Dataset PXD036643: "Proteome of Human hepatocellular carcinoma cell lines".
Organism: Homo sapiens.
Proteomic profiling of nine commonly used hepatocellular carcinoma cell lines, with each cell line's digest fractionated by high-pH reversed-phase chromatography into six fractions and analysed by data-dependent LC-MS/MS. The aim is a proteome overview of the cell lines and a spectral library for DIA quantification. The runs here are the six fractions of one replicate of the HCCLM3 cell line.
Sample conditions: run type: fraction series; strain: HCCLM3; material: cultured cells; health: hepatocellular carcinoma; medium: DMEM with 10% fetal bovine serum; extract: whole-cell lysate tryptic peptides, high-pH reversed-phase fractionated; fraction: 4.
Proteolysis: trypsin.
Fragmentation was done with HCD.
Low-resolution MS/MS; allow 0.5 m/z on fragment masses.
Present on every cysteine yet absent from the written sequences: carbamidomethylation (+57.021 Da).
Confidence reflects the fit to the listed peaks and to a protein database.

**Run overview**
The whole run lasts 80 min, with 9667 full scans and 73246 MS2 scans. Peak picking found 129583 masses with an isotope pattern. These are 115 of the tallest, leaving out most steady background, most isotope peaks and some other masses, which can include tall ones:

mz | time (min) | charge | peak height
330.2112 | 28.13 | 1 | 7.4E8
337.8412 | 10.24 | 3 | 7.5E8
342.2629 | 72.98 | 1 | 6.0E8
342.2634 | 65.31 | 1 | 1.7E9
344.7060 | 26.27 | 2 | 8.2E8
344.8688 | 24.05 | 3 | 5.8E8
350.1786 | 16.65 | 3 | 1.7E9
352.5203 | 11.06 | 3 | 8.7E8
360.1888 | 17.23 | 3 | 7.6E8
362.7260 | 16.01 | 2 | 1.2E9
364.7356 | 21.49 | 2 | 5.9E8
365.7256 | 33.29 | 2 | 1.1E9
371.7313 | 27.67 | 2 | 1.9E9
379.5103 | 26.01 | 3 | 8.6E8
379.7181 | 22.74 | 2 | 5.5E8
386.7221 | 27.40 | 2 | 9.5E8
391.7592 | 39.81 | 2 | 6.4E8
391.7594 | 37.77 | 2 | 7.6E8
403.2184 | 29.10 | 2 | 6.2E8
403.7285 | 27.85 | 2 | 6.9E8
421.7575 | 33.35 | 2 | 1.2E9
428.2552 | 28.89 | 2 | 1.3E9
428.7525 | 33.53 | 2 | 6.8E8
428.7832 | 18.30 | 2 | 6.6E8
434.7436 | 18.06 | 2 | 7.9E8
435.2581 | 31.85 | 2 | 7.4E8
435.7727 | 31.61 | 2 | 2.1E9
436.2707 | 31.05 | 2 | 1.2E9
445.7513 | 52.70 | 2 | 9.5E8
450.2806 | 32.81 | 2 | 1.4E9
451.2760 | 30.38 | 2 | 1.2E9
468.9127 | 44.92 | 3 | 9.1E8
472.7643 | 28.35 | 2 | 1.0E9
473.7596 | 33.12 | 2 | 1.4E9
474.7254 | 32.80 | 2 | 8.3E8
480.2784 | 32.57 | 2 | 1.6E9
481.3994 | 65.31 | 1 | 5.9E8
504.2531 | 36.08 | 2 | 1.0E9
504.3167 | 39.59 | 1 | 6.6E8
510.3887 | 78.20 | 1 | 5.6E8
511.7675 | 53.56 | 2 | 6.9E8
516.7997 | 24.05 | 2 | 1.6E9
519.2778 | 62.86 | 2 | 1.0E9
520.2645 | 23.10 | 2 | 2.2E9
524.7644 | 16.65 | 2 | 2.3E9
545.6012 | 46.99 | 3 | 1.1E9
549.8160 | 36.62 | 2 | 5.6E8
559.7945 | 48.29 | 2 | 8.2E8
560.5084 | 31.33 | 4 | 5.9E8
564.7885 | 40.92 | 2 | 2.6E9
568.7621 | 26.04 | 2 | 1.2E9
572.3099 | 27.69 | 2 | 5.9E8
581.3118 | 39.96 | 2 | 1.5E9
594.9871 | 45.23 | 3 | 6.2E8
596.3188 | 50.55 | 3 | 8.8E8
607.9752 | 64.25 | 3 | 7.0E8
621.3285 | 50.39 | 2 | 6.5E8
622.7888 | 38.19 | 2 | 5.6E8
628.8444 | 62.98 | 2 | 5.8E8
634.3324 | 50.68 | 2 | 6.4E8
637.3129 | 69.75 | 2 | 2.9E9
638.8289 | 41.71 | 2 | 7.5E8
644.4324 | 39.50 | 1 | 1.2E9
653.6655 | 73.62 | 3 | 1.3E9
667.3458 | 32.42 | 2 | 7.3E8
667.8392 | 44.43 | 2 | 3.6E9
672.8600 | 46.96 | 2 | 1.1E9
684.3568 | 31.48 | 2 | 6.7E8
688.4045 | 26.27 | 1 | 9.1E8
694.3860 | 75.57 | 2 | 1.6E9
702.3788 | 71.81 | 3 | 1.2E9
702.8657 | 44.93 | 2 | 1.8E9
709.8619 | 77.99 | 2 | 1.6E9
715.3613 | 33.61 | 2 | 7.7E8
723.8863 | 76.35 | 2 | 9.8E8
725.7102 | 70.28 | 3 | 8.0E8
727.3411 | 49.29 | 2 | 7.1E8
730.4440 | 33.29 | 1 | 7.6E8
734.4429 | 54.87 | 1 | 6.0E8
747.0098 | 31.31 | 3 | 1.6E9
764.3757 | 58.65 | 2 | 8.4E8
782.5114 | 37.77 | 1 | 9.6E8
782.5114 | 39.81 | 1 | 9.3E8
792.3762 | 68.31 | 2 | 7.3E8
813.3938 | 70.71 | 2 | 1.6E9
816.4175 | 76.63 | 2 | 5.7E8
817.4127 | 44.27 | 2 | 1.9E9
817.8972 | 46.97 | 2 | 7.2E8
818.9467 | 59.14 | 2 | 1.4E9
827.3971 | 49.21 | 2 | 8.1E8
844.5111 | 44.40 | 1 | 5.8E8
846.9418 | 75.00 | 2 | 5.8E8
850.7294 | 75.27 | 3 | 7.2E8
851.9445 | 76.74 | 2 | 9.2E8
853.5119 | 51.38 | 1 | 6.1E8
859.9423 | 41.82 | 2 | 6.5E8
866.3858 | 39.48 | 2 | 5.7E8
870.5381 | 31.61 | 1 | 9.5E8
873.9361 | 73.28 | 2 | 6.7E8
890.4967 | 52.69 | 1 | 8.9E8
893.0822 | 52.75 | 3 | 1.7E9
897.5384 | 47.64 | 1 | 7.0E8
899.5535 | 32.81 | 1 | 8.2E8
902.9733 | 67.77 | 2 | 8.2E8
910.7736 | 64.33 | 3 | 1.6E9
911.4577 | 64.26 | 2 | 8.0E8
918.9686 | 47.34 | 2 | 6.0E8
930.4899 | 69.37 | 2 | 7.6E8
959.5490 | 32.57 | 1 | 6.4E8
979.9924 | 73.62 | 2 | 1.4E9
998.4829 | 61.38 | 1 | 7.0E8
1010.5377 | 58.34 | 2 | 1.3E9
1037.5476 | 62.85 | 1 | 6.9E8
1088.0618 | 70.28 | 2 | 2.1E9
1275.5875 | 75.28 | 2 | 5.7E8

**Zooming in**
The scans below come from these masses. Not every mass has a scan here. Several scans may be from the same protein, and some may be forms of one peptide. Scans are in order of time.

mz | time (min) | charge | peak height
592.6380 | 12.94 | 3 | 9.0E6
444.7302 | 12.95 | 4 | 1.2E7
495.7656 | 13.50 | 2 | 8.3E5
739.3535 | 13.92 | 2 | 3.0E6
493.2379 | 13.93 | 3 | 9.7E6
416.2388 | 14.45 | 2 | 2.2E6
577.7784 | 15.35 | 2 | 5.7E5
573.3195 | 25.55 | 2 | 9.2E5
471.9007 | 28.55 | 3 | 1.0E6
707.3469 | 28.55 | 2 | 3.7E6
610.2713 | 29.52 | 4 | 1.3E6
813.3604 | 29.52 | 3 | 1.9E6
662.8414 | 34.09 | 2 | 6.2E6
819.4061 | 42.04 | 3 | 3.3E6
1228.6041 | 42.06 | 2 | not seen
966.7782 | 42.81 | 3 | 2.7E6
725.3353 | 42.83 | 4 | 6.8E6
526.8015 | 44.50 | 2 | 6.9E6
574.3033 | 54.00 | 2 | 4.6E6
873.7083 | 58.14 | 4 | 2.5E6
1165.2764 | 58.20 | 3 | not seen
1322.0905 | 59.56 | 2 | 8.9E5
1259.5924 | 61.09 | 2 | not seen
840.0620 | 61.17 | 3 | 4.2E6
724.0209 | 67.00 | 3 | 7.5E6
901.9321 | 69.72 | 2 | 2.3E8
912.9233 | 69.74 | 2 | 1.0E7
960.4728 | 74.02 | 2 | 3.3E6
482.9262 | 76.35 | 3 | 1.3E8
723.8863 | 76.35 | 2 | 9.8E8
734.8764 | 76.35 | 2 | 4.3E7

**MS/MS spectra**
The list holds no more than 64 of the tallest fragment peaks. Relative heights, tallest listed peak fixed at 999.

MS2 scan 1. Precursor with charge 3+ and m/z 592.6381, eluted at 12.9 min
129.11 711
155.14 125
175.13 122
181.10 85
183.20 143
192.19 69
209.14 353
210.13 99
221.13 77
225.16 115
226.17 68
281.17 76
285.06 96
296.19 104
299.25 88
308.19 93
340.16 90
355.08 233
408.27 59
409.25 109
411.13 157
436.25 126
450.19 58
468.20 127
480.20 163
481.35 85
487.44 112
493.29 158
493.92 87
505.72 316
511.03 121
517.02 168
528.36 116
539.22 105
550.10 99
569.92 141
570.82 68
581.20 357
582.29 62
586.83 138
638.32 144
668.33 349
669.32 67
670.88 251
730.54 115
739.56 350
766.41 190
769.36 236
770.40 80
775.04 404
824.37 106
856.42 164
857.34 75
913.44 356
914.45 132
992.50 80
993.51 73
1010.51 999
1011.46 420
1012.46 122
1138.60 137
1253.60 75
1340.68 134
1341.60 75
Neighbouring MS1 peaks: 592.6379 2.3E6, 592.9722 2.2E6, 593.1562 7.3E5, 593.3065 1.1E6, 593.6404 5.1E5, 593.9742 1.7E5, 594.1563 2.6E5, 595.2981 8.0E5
Peak identities: y1 175.13, b3-H2O 281.17, b3 299.25, a4 408.27, y3 409.25, b4 436.25, y4 480.20, y14+++ 493.29, y10++ 505.72, y15+++ 517.02, y16+++ 550.10, y11++ 569.92, y5 581.20, y5 isotope 582.29, precursor-H2O+++ 586.83, b6 638.32, y6 668.33, y6 isotope 669.32, y13++ 670.88, y14-H2O++ 730.54, y14++ 739.56, b7 766.41, y7 769.36, y7 isotope 770.40, y15++ 775.04, y16++ 824.37, y8 856.42, y8 isotope 857.34, y9 913.44, y9 isotope 914.45, y10-H2O 992.50, y10 1010.51, y10 isotope 1011.46, y11 1138.60, y12 1253.60, y13 1340.68, y13 isotope 1341.60
Peptide candidates:
#1 KVAHSDKPGSTSTASFR (near certain, 99%)

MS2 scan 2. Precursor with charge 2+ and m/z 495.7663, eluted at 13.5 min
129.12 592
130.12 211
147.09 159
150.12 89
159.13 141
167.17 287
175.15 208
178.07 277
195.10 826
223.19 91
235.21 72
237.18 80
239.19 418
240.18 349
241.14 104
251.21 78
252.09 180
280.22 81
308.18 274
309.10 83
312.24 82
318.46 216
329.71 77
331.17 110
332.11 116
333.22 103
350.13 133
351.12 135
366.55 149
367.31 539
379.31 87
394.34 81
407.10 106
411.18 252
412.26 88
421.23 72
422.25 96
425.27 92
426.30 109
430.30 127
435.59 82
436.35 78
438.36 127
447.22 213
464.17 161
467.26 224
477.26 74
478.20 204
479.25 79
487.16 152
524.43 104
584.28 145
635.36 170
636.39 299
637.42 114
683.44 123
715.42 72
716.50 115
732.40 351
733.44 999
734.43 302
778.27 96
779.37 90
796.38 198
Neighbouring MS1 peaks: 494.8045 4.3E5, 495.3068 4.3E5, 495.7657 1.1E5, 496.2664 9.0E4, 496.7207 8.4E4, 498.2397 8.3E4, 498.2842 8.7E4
Peak identities: y1-H2O 129.12, y1 147.09, imm. W 159.13, a2 167.17, b2 195.10, a3 280.22, b3 308.18, b6++ 329.71, y2 333.22, y3 447.22, y7++ 467.26, y4 584.28, y5 683.44, y6 796.38
Peptide candidates:
#1 GHIVHNWK (near certain, 99%)

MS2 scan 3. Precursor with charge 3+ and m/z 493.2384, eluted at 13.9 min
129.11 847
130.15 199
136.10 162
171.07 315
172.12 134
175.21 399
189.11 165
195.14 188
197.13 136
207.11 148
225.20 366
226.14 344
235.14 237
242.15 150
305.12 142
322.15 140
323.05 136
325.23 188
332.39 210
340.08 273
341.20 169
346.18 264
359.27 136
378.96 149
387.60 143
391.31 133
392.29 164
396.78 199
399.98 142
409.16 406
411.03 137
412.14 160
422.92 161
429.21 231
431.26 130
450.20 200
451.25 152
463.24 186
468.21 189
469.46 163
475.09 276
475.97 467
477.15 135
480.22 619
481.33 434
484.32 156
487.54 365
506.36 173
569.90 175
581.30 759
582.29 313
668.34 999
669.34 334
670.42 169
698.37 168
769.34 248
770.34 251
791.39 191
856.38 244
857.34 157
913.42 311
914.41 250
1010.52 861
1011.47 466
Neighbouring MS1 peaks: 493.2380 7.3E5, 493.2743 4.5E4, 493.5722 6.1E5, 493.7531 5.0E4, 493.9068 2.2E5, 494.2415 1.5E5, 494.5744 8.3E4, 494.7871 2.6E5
Against scan 1, this peptide measures about 298.20 Da lighter. Shared peaks include that scan's y3, y4, y5, y6, y7, y8, y9 and y10. Shifted by that mass: that scan's b6 to 340.08 (b3 here), b7 to 468.21 (b4 here).
Peak identities: y1 175.21, a2 197.13, b2-H2O 207.11, b2 225.20, y2-NH3 305.12, y2 322.15, b3 340.08, b7-H2O++ 346.18, b8-H2O++ 396.78, y3 409.16, b4-H2O 450.20, y4-NH3 463.24, b4 468.21, y4 480.22, precursor-H2O+++ 487.54, y11++ or b12-H2O++ 569.90, y5 581.30, y5 isotope 582.29, y6 668.34, y6 isotope 669.34, y7 769.34, y8 856.38, y8 isotope 857.34, y9 913.42, y10 1010.52, y10 isotope 1011.47
Peptide candidates:
#1 HSDKPGSTSTASFR (near certain, 99%)

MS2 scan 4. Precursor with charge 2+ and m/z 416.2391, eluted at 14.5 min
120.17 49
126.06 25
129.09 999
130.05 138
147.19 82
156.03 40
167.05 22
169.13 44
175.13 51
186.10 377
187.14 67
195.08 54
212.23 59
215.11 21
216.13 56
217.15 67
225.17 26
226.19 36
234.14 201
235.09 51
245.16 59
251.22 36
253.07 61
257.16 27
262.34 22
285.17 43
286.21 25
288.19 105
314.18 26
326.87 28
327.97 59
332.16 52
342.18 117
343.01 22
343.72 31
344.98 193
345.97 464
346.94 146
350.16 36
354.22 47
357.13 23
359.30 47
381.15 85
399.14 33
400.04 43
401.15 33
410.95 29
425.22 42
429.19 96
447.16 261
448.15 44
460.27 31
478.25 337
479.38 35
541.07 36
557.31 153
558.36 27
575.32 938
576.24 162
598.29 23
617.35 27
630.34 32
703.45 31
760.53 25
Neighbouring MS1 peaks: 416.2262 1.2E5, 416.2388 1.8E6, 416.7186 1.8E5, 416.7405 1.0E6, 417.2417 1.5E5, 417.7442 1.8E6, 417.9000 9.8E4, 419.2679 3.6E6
Peak identities: imm. F 120.17, b2 129.09, y1 147.19, y2-H2O 216.13, y2 234.14, b3 257.16, y5++ 288.19, b4 354.22, y3 381.15, y4-H2O 460.27, y4 478.25, y4 isotope 479.38, y5-H2O 557.31, y5 575.32, y5 isotope 576.24, b6 598.29, y6 703.45, y7 760.53
Peptide candidates:
#1 AGKPPFSK (near certain, 99%)

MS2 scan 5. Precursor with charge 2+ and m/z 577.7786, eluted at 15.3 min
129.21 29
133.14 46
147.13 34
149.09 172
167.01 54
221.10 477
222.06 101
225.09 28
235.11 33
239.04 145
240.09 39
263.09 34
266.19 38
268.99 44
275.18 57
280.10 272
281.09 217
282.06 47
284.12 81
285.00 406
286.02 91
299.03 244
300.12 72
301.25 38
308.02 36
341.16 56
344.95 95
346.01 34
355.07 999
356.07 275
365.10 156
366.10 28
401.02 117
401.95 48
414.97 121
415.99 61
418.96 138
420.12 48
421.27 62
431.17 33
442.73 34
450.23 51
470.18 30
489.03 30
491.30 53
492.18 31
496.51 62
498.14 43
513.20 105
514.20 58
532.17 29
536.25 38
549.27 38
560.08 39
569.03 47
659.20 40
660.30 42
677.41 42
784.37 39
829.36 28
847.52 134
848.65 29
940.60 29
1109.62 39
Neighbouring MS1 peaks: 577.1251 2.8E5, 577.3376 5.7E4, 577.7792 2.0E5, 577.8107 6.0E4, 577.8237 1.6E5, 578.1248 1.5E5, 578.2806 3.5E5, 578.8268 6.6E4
Peak identities: a1 133.14, y1 147.13, y2-H2O 266.19, y4++ 275.18, a2 280.10, y2 284.12, b2 308.02, b3 365.10, b3 isotope 366.10, y3 421.27, a4 450.23, y4-NH3 532.17, y4 549.27, y5-NH3 660.30, y5 677.41, y7 847.52, y7 isotope 848.65
Peptide candidates:
#1 CFGIQQHHK (near certain, 99%)

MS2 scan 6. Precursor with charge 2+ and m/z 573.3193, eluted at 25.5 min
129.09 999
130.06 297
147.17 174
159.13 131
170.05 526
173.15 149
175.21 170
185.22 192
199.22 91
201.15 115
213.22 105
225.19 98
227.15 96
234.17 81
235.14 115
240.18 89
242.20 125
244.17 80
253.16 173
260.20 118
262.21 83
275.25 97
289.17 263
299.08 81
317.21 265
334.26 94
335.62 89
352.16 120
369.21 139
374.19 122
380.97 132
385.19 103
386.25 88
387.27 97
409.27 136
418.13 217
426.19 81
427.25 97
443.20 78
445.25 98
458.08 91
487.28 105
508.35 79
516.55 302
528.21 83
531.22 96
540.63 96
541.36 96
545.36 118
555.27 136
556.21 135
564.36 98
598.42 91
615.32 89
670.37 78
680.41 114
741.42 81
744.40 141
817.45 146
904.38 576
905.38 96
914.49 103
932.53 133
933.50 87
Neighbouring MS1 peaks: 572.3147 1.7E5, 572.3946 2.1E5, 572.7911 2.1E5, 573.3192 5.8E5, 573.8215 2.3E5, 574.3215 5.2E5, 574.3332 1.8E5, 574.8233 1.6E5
Peak identities: y1-H2O 129.09, y1 147.17, b2-NH3 225.19, b2 242.20, y4++ 244.17, y2 260.20, y3 or a3 374.19, b3-NH3 385.19, y4 487.28, y8++ 516.55, b4 531.22, precursor-H2O++ 564.36, y5 615.32, y6 744.40, y7 904.38, y7 isotope 905.38
Peptide candidates:
#1 IKCEQLNLK (near certain, 99%)

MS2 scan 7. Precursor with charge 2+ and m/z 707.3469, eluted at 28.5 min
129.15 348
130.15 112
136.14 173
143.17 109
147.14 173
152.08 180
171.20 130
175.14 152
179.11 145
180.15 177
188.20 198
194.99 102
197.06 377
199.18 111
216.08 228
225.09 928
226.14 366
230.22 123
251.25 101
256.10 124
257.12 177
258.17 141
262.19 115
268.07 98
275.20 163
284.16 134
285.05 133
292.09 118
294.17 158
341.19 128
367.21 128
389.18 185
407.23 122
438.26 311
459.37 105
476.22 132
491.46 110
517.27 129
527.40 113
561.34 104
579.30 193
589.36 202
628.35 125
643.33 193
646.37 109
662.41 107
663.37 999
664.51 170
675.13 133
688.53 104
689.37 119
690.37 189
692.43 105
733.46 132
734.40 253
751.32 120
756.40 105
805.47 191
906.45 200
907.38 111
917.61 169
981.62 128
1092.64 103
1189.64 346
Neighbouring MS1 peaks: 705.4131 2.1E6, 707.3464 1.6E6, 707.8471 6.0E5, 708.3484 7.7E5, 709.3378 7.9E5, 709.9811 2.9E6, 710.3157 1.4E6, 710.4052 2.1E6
Peak identities: y1-H2O 129.15, imm. Y 136.14, y1 147.14, a2 197.06, b2 225.09, y2-H2O 257.12, y2 275.20, a3 294.17, y3 438.26, y5-NH3 646.37, b6-H2O 662.41, y5 663.37, y5 isotope 664.51, b7-H2O 733.46, y6 734.40, b7 751.32, y7 805.47, y8 906.45, y8 isotope 907.38, y9 1092.64, y10 1189.64
Peptide candidates:
#1 HSPWTAAPQYQK (near certain, 99%)

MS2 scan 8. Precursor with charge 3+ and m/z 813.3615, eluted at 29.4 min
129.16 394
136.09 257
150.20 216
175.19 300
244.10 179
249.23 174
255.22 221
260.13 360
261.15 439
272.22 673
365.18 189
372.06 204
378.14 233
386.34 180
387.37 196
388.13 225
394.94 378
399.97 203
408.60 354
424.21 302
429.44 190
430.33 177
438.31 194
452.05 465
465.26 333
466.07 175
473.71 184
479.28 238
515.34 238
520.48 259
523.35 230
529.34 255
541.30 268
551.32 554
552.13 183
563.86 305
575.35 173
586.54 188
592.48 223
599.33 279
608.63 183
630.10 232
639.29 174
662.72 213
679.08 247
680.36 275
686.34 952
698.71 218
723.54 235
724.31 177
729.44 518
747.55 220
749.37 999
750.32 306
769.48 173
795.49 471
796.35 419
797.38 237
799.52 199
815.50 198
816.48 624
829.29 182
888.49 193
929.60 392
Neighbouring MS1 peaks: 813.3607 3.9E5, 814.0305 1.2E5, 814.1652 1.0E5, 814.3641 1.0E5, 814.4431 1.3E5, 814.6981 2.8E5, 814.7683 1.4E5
Peak identities: y1 150.20, y2-H2O 260.13, b8++ 465.26, b9++ 529.34, b5 551.32, b5 isotope 552.13, b11++ 608.63, b7-NH3 799.52, b7 816.48, y7-NH3 888.49, b8 929.60
Peptide candidates:
#1 AENHVQHLQSACASSHQFQQM (very likely, 90%)

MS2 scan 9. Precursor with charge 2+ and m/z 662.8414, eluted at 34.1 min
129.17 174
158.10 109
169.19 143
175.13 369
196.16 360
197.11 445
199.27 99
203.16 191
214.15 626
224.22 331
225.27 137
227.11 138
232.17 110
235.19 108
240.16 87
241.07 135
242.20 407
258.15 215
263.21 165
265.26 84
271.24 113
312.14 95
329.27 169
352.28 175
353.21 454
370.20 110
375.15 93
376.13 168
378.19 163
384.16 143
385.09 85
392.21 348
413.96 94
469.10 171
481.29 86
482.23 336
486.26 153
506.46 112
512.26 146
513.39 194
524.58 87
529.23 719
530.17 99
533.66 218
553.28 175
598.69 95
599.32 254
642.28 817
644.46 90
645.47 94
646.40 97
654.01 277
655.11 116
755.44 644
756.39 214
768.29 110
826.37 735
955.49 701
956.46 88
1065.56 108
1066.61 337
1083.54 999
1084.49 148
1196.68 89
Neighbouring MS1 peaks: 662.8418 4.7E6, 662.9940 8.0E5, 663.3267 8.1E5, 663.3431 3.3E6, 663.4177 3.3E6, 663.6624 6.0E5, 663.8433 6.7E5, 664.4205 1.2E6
Peak identities: y1-NH3 158.10, y1 175.13, a2 or y2-H2O 214.15, b2-H2O 224.22, y2 232.17, b2 242.20, b3-H2O 352.28, b3-NH3 353.21, b3 370.20, y3-NH3 375.15, y6++ 378.19, y3 392.21, y7++ 413.96, b4-H2O 481.29, b4-NH3 482.23, y4 529.23, y4 isotope 530.17, b5-NH3 553.28, y5 642.28, precursor-H2O++ 654.01, y6 755.44, y6 isotope 756.39, y7 826.37, y8 955.49, y8 isotope 956.46, y9-H2O or a9 1065.56, y9 1083.54, y9 isotope 1084.49, y10 1196.68
Peptide candidates:
#1 QLQEALLHCGR (near certain, 99%)

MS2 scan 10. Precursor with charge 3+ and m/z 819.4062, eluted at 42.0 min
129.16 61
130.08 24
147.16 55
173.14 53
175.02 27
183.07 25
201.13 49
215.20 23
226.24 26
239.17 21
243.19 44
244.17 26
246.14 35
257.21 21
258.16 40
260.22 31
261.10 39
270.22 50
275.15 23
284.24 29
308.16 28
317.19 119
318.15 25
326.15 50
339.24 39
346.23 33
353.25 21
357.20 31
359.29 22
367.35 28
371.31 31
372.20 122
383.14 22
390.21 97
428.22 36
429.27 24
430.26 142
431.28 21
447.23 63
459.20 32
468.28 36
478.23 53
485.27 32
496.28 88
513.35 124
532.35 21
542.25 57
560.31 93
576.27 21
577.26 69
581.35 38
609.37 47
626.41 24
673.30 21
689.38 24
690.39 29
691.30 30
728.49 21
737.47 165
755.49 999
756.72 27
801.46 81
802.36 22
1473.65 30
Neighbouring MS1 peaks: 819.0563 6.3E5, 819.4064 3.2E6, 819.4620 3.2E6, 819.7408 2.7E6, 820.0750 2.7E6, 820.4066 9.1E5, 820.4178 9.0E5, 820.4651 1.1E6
Peak identities: y1 147.16, a2 173.14, b2-H2O 183.07, b2 201.13, y2-H2O 257.21, y2-NH3 258.16, a3 260.22, b3-H2O 270.22, y2 275.15, y3 346.23, b4-H2O 357.20, y4-NH3 430.26, y4-NH3 isotope 431.28, y4 447.23, y5 576.27, y6 689.38, y13++ 737.47, y13 1473.65
Peptide candidates:
#1 LSSSLAVSTHPDAMNQQLETAQK (very likely, 90%)

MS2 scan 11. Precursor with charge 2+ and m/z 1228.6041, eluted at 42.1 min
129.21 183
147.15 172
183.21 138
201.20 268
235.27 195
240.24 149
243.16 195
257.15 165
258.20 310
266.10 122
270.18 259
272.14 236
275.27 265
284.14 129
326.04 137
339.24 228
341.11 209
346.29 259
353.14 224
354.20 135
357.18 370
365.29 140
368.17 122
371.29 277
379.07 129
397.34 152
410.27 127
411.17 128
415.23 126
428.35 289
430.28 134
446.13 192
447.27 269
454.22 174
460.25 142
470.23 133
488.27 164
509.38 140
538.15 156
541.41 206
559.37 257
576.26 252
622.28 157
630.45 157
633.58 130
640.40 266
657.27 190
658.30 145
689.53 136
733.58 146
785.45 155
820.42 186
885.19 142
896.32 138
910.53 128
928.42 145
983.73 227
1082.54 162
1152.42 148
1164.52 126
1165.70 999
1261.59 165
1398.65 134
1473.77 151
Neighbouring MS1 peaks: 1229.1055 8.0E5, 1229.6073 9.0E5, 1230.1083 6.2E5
The same neutral mass as scan 10, at another charge and at about the same time. The peaks in common include that scan's b2, y1, y2, y3, y4, y5, y6 and y13.
Peak identities: y1-H2O 129.21, y1 147.15, b2-H2O 183.21, b2 201.20, y2-H2O 257.15, y2-NH3 258.20, b3-H2O 270.18, y2 275.27, y3 346.29, b4-H2O 357.18, y4-NH3 430.28, y4 447.27, a5 460.25, b5-H2O 470.23, b5 488.27, b6-H2O 541.41, b6 559.37, y5 576.26, a7 630.45, b7-H2O 640.40, y6 689.53, b10 983.73, y11 1261.59, y13 1473.77
Peptide candidates:
#1 LSSSLAVSTHPDAMNQQLETAQK (near certain, 99%)

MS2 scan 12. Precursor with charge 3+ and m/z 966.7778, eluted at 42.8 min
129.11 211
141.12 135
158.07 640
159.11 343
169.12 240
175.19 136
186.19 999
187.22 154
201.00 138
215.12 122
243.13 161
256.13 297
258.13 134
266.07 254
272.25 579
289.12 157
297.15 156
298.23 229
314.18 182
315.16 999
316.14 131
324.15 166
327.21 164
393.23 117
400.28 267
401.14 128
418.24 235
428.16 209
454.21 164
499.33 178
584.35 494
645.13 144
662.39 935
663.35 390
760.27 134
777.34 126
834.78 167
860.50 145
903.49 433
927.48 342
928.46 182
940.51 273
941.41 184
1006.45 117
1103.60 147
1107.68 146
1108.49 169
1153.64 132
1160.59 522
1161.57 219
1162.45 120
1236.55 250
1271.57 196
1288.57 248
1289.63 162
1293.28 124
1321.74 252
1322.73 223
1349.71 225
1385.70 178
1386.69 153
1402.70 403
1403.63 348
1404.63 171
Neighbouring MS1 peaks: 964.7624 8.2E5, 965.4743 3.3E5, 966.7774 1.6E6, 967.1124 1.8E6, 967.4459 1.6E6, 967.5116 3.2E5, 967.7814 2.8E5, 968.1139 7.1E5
Peak identities: a2 158.07, imm. W 159.11, b2-NH3 169.12, y1 175.19, b2 186.19, y2 272.25, b3-H2O 297.15, b3 315.16, y3 400.28, b4 428.16, y4 499.33, y10++ 645.13, y5 662.39, y5 isotope 663.35, y6 777.34, y13++ 834.78, y7 940.51, y7 isotope 941.41, y8 1103.60, y17++ 1107.68, y9 1160.59, y9 isotope 1161.57, y19++ 1236.55, y10-NH3 1271.57, y10 1288.57, y10 isotope 1289.63, y11-NH3 1385.70, y11-NH3 isotope 1386.69, y11 1402.70, y11 isotope 1403.63
Peptide candidates:
#1 NAELAWCQEEHKNQGYYDYVKPR (near certain, 99%)

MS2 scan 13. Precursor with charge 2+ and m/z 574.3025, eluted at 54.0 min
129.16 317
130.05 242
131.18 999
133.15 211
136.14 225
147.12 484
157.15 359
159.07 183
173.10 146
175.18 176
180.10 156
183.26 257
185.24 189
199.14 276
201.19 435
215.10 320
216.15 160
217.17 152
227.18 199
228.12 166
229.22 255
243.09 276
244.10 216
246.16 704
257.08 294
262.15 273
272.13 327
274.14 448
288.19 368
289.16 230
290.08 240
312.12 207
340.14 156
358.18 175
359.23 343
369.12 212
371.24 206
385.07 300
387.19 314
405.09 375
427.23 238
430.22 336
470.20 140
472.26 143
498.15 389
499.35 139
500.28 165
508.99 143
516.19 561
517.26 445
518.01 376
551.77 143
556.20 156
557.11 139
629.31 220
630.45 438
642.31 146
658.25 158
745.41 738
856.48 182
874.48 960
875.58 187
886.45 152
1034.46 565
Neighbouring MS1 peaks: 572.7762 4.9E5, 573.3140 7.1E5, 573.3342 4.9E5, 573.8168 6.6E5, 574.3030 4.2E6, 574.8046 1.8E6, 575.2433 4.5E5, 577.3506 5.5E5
Peak identities: y1-H2O 129.16, y1 147.12, y2 246.16, b2 274.14, y3 359.23, b3-H2O 385.07, y4 430.22, y5-NH3 or b4-H2O 500.28, y5 517.26, y9++ or b4 518.01, y6 630.45, y7 745.41, y8-H2O 856.48, y8 874.48, y8 isotope 875.58, y9 1034.46
Peptide candidates:
#1 LCEDLSALVK (near certain, 99%)

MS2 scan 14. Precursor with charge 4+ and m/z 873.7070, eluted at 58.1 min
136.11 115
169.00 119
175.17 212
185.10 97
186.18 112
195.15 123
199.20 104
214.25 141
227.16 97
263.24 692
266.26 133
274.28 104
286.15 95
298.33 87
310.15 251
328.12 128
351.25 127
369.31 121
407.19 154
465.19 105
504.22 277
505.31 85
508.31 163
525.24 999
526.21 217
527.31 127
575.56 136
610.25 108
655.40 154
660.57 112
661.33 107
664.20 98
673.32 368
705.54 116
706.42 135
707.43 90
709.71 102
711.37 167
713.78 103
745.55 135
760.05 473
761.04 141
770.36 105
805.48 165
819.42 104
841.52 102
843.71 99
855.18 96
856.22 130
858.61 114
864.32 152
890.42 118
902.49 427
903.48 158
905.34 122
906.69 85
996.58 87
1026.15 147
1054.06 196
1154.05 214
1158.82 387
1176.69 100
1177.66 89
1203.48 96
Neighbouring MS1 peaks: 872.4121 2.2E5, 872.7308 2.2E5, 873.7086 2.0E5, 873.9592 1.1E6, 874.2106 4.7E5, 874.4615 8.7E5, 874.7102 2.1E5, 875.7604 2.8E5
Peak identities: y1 175.17, y4++ 263.24, y6++ 369.31, y4-NH3 508.31, y4 525.24, y4 isotope 526.21, y16+++ 575.56, b6-H2O 655.40, b6 673.32, b7 770.36, y24+++ 843.71, y19++ 1026.15, y22++ 1158.82, b11 1176.69, b11 isotope 1177.66
Peptide candidates:
#1 KQDAETPPPPDPPAPETLLAPPPLPSTPDPPRR (very likely, 90%)

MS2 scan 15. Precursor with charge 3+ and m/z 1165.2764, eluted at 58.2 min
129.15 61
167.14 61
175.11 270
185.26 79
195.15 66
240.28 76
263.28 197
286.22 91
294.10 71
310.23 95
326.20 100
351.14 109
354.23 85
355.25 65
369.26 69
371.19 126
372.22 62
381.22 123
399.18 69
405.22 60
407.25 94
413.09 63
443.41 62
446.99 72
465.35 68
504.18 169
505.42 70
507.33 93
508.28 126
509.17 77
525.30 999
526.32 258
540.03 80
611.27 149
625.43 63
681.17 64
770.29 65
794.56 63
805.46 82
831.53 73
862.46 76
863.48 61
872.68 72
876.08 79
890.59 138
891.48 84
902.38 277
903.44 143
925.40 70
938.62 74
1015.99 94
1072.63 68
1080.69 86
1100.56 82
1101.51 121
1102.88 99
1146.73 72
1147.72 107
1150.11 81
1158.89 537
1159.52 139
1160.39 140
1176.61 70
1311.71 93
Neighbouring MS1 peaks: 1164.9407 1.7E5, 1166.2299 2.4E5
Peak identities: b2++ 129.15, y1 175.11, b2-NH3 240.28, y4++ 263.28, b3-H2O 354.23, y6++ 369.26, b4 443.41, y4-H2O 507.33, y4-NH3 508.28, y4 525.30, y4 isotope 526.32, b7 770.29, y16++ 862.46, y8 925.40, b11-NH3 1159.52, b11 1176.61, y12-H2O 1311.71
Peptide candidates:
#1 KQDAETPPPPDPPAPETLLAPPPLPSTPDPPRR with an M+2 precursor (very likely, 90%)

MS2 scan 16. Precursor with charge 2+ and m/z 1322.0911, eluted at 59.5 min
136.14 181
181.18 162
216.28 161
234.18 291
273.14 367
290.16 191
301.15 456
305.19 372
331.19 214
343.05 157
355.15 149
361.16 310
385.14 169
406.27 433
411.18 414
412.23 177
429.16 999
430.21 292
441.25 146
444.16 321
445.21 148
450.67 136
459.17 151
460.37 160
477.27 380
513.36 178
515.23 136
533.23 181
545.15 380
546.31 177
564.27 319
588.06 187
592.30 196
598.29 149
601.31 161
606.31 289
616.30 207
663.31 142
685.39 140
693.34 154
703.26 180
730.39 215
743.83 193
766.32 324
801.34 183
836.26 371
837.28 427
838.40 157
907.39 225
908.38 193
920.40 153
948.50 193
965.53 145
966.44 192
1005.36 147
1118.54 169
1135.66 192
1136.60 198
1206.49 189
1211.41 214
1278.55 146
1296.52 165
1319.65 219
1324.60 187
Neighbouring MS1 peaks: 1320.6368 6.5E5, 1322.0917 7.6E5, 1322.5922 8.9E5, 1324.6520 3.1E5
Peak identities: y2 234.18, y3 305.19, y4 406.27, b3-H2O 411.18, b3 429.16, b3 isotope 430.21, y5 477.27, a4 564.27, b4 592.30, y6 606.31, a5 693.34, b5-H2O 703.26, y7 766.32, b6 836.26, y8 837.28, y8 isotope 838.40, b7 907.39, y9-NH3 948.50, y9 965.53, a8 966.44, y11-NH3 1118.54, y11 1135.66, y12 1206.49, b10 1211.41, a11 1296.52, y13 1319.65, b11 1324.60
Peptide candidates:
#1 YQHYEDASCGLLAGLQACEATASK (near certain, 99%)

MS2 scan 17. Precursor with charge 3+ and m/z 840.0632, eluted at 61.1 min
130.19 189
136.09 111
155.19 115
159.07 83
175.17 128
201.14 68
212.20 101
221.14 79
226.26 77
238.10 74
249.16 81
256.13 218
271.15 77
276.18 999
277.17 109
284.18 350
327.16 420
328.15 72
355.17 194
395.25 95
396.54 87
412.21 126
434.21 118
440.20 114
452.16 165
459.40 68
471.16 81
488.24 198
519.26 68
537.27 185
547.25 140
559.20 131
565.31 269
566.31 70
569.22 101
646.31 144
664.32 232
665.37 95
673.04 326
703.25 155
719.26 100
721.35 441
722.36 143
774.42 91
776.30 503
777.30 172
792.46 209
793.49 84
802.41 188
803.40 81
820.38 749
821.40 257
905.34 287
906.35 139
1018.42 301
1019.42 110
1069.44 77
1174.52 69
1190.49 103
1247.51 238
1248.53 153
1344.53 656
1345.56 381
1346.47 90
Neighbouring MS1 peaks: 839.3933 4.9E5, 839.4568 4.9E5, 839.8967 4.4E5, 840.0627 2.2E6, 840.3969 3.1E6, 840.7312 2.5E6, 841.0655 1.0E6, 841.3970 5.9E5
Peak identities: imm. W 159.07, y1 175.17, y5-H2O++ 271.15, y2 276.18, b4 395.25, b5-H2O 434.21, b5 452.16, b10++ 459.40, y4-NH3 471.16, y4 488.24, a6 537.27, b6-H2O 547.25, y5 559.20, b6 565.31, b6 isotope 566.31, b7-H2O 646.31, b7 664.32, b7 isotope 665.37, y13++ 673.04, b8-H2O 703.25, y6 719.26, b8 721.35, b8 isotope 722.36, y7 776.30, y7 isotope 777.30, a9 or y15-H2O++ 792.46, b9-H2O 802.41, b9-H2O isotope 803.40, b9 820.38, b9 isotope 821.40, y8 905.34, y8 isotope 906.35, y9 1018.42, y9 isotope 1019.42, b12 1174.52, y11 1190.49, y12 1247.51, y12 isotope 1248.53, y13 1344.53, y13 isotope 1345.56
Peptide candidates:
#1 EGAHGLVGVPWAPGGDLEGCAPDTR (near certain, 99%)

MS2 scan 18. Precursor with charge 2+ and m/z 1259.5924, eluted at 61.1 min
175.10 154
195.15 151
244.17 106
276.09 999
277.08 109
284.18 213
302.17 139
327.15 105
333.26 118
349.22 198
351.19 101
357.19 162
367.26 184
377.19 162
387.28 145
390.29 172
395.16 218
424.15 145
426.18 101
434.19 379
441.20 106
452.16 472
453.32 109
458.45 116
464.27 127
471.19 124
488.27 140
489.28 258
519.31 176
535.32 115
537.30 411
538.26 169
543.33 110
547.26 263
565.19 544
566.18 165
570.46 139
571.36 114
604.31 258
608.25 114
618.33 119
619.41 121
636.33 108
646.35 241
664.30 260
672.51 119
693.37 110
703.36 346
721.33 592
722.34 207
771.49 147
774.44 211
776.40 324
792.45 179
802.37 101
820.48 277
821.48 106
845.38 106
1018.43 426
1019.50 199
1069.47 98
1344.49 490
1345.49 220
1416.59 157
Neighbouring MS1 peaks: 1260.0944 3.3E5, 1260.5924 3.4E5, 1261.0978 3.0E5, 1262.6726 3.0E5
The same neutral mass as scan 17, in a different charge state and at about the same time. The peaks in common include that scan's b8, b9, y1, y2, y4, y7, y9 and y13.
Peak identities: y1 175.10, y2 276.09, b4-H2O 377.19, b4 395.16, a5 424.15, b5-H2O 434.19, b5 452.16, b5 isotope 453.32, y4-NH3 471.19, y4 488.27, a6 537.30, b6-H2O 547.26, b6 565.19, b6 isotope 566.18, a7 636.33, b7-H2O 646.35, b7 664.30, a8 693.37, b8-H2O 703.36, b8 721.33, b8 isotope 722.34, y7 776.40, a9 792.45, b9-H2O 802.37, b9 820.48, b9 isotope 821.48, y9 1018.43, y9 isotope 1019.50, y13 1344.49, y13 isotope 1345.49
Peptide candidates:
#1 EGAHGLVGVPWAPGGDLEGCAPDTR (near certain, 99%)

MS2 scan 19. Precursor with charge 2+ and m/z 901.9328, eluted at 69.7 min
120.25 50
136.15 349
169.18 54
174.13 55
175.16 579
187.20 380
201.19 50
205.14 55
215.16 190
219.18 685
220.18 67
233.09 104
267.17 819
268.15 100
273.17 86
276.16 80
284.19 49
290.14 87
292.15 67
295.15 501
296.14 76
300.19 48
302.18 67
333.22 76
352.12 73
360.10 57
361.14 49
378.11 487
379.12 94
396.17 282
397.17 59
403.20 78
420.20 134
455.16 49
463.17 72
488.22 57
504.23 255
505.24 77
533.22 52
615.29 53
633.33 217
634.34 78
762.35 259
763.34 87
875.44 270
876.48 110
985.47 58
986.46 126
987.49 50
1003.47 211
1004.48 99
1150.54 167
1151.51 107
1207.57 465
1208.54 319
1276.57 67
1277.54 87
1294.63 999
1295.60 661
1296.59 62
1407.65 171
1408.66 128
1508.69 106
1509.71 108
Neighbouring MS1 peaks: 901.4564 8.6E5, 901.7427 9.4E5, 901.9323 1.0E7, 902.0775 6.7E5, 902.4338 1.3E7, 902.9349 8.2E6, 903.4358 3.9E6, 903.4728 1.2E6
Peak identities: imm. F 120.25, y1 175.16, a2 267.17, y2-NH3 273.17, y2 290.14, b2 295.15, b3-H2O 378.11, b3-H2O isotope 379.12, b3 396.17, b3 isotope 397.17, y3 403.20, y4 504.23, y4 isotope 505.24, y5-H2O 615.29, y5 633.33, y5 isotope 634.34, y6 762.35, y6 isotope 763.34, y7 875.44, y7 isotope 876.48, y8-H2O 985.47, y8-NH3 986.46, y8-NH3 isotope 987.49, y8 1003.47, y8 isotope 1004.48, y9 1150.54, y9 isotope 1151.51, y10 1207.57, y10 isotope 1208.54, y11-H2O 1276.57, y11-NH3 1277.54, y11 1294.63, y11 isotope 1295.60, y12 1407.65, y12 isotope 1408.66, y13 1508.69, y13 isotope 1509.71
Peptide candidates:
#1 YMTISGFQIEETIDR (near certain, 99%)

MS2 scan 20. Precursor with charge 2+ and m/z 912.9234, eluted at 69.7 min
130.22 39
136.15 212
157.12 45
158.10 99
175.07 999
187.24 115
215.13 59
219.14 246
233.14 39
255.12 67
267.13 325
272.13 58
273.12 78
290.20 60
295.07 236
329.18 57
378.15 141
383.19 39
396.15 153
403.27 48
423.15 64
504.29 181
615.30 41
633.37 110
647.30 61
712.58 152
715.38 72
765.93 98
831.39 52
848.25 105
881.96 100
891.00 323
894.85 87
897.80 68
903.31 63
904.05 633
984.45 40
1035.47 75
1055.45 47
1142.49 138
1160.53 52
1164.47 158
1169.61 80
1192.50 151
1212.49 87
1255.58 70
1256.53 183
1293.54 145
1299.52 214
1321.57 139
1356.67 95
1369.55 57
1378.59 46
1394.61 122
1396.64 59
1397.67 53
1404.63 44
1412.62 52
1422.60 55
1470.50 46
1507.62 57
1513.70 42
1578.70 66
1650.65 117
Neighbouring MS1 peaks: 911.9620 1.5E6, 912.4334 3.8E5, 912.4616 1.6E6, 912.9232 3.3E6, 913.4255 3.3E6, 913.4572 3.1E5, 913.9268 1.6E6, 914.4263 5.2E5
Relative to scan 19, the neutral mass is about 21.98 Da heavier. Shared peaks include that scan's b2, b3, y1, y2, y3, y4 and y5.
Peak identities: y1-H2O 157.12, y1-NH3 158.10, y1 175.07, a2 267.13, y2-H2O 272.13, y2-NH3 273.12, y2 290.20, b2 295.07, b3-H2O 378.15, b3 396.15, y3 403.27, y4 504.29, y5 633.37, y12++ 715.38, y13++ 765.93, y14++ 831.39, precursor-H2O++ 904.05, a10 1164.47, b10 1192.50, y10-NH3 1212.49, a11 1293.54, y11-NH3 1299.52, b11 1321.57, a12 1394.61, b12-H2O 1404.63, y12-NH3 1412.62, b12 1422.60, a13 1507.62, y13-NH3 1513.70, b14 1650.65
Peptide candidates:
#1 YMTISGFQIEETIDR + a sodium ion in place of a proton (+21.982 Da) (site open) (very likely, 90%)

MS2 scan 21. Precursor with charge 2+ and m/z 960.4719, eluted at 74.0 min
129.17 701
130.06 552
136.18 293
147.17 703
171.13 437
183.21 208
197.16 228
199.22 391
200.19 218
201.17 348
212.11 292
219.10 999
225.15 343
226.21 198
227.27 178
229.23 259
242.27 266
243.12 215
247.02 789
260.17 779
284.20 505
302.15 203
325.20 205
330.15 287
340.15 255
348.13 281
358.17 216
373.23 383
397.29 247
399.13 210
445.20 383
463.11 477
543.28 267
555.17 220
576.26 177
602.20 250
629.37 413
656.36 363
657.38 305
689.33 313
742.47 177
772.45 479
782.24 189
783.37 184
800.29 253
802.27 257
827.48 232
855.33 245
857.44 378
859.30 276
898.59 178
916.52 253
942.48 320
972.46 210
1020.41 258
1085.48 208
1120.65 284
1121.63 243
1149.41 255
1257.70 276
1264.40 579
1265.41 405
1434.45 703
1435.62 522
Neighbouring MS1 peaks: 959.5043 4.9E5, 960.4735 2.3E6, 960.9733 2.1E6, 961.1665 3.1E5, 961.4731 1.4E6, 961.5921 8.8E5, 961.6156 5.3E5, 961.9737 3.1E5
Peak identities: y1 147.17, a2 219.10, b2 247.02, y2 260.17, b3-H2O 330.15, b3 348.13, y3 373.23, b4 463.11, y5 543.28, b5 576.26, y11++ 629.37, y6 656.36, b12++ 689.33, b7-H2O 782.24, b7 800.29, b8 857.44, b9 1020.41, y10 1120.65, y10 isotope 1121.63, b10 1149.41, y11 1257.70, b11 1264.40, b11 isotope 1265.41, b13 1434.45, b13 isotope 1435.62
Peptide candidates:
#1 DMTDISHGYEDLGLLLK (near certain, 99%)

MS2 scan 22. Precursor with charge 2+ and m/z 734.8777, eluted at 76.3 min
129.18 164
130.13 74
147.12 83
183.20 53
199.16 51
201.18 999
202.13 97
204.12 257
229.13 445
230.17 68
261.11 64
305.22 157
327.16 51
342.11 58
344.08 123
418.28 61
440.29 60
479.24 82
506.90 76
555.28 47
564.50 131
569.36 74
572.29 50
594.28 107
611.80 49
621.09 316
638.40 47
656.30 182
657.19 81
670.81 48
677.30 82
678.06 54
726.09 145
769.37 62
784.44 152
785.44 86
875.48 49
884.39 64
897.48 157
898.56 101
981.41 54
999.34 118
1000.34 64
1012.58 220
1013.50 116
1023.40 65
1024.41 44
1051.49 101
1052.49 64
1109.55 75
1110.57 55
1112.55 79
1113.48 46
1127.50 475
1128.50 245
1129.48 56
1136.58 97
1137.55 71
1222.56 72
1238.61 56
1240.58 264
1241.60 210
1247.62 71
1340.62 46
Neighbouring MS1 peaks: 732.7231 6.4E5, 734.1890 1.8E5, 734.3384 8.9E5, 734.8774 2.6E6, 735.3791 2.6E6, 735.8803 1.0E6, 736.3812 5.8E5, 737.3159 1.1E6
Peak identities: no ion series assigned
Peptide candidates: unassigned

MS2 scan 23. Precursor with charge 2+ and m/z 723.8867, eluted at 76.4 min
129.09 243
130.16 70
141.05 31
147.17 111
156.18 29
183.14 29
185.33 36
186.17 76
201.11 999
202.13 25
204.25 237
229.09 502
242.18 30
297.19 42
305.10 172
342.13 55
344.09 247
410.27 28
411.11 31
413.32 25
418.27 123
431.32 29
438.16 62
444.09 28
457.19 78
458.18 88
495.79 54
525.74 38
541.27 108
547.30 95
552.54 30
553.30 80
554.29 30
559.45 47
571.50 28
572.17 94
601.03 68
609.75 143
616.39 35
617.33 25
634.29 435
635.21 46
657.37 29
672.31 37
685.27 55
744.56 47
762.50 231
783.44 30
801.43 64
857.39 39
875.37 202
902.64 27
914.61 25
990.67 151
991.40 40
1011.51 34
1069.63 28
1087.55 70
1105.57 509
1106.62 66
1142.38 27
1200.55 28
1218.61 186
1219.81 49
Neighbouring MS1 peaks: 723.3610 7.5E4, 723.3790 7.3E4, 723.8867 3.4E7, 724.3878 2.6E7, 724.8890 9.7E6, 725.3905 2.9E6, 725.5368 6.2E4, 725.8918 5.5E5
Peak identities: y1-H2O 129.09, y1 147.17, y2-H2O 186.17, a2 201.11, y2 204.25, b2 229.09, y3 305.10, b3 342.13, y4 418.27, b4 457.19, y9++ 495.79, y5 547.30, y10++ 553.30, b5 572.17, y11++ 609.75, y6-H2O 616.39, y6 634.29, y6 isotope 635.21, b6 685.27, y7 762.50, y8 875.37, y9 990.67, b9-H2O 1011.51, y10-H2O 1087.55, y10 1105.57, y10 isotope 1106.62, y11-H2O 1200.55, y11 1218.61
Peptide candidates:
#1 DLLDDLKSELTGK (near certain, 99%)

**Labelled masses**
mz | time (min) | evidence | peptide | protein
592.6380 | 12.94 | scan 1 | KVAHSDKPGSTSTASFR | VAPA
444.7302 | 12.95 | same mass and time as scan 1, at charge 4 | KVAHSDKPGSTSTASFR | VAPA
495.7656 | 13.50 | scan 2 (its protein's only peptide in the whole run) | GHIVHNWK | PLEK2 (rests on one peptide)
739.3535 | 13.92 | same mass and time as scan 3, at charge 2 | HSDKPGSTSTASFR | VAPA
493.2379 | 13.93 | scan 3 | HSDKPGSTSTASFR | VAPA
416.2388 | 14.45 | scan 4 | AGKPPFSK | DST
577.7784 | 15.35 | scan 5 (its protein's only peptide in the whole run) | CFGIQQHHK | ASB9 (rests on one peptide)
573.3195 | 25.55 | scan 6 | IKCEQLNLK | DST
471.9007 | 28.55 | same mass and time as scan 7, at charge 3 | HSPWTAAPQYQK | GNS
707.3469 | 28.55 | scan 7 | HSPWTAAPQYQK | GNS
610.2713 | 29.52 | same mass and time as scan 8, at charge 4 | AENHVQHLQSACASSHQFQQM | DST
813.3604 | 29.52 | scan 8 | AENHVQHLQSACASSHQFQQM | DST
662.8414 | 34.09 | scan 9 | QLQEALLHCGR | DST
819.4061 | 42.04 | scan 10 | LSSSLAVSTHPDAMNQQLETAQK | DST
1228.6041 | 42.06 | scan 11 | LSSSLAVSTHPDAMNQQLETAQK | DST
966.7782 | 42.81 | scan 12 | NAELAWCQEEHKNQGYYDYVKPR | OGDH
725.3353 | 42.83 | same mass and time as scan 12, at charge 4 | NAELAWCQEEHKNQGYYDYVKPR | OGDH
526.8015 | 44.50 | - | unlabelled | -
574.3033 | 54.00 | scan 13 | LCEDLSALVK | DST
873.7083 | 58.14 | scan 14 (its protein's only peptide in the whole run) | KQDAETPPPPDPPAPETLLAPPPLPSTPDPPRR | PROSER2 (rests on one peptide)
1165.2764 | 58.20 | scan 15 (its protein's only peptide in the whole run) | KQDAETPPPPDPPAPETLLAPPPLPSTPDPPRR with an M+2 precursor | PROSER2 (rests on one peptide)
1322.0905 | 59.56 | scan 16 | YQHYEDASCGLLAGLQACEATASK | DST
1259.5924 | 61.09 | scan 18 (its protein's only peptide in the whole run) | EGAHGLVGVPWAPGGDLEGCAPDTR | RNF149 (rests on one peptide)
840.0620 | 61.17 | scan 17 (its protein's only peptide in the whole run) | EGAHGLVGVPWAPGGDLEGCAPDTR | RNF149 (rests on one peptide)
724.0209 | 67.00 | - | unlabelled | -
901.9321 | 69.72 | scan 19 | YMTISGFQIEETIDR | ANXA5
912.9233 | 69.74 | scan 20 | YMTISGFQIEETIDR and a sodium ion in place of a proton (+21.982 Da), position not fixed by the fragments | ANXA5
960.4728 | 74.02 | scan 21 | DMTDISHGYEDLGLLLK | DST
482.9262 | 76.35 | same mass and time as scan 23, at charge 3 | DLLDDLKSELTGK | ANXA5
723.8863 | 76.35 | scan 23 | DLLDDLKSELTGK | ANXA5
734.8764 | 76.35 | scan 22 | unlabelled | -

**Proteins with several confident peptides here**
- Scans 1 and 3: 2 peptides of Vesicle-associated membrane protein-associated protein A (VAPA, Q9P0L0). These scans cover residues 205-221 of its 249 residues.
- Scans 4, 6, 8, 9, 10, 11, 13, 16 and 21: 8 peptides of Dystonin (DST, Q03001). These scans cover residues 1466-1473, 3735-3743, 4046-4069, 4486-4502, 4759-4781, 4799-4808, 4834-4854 and 5386-5396 of its 7570 residues.
- Scans 19, 20 and 23: 2 peptides of Annexin A5 (ANXA5, P08758). These scans cover residues 64-76 and 213-227 of its 320 residues.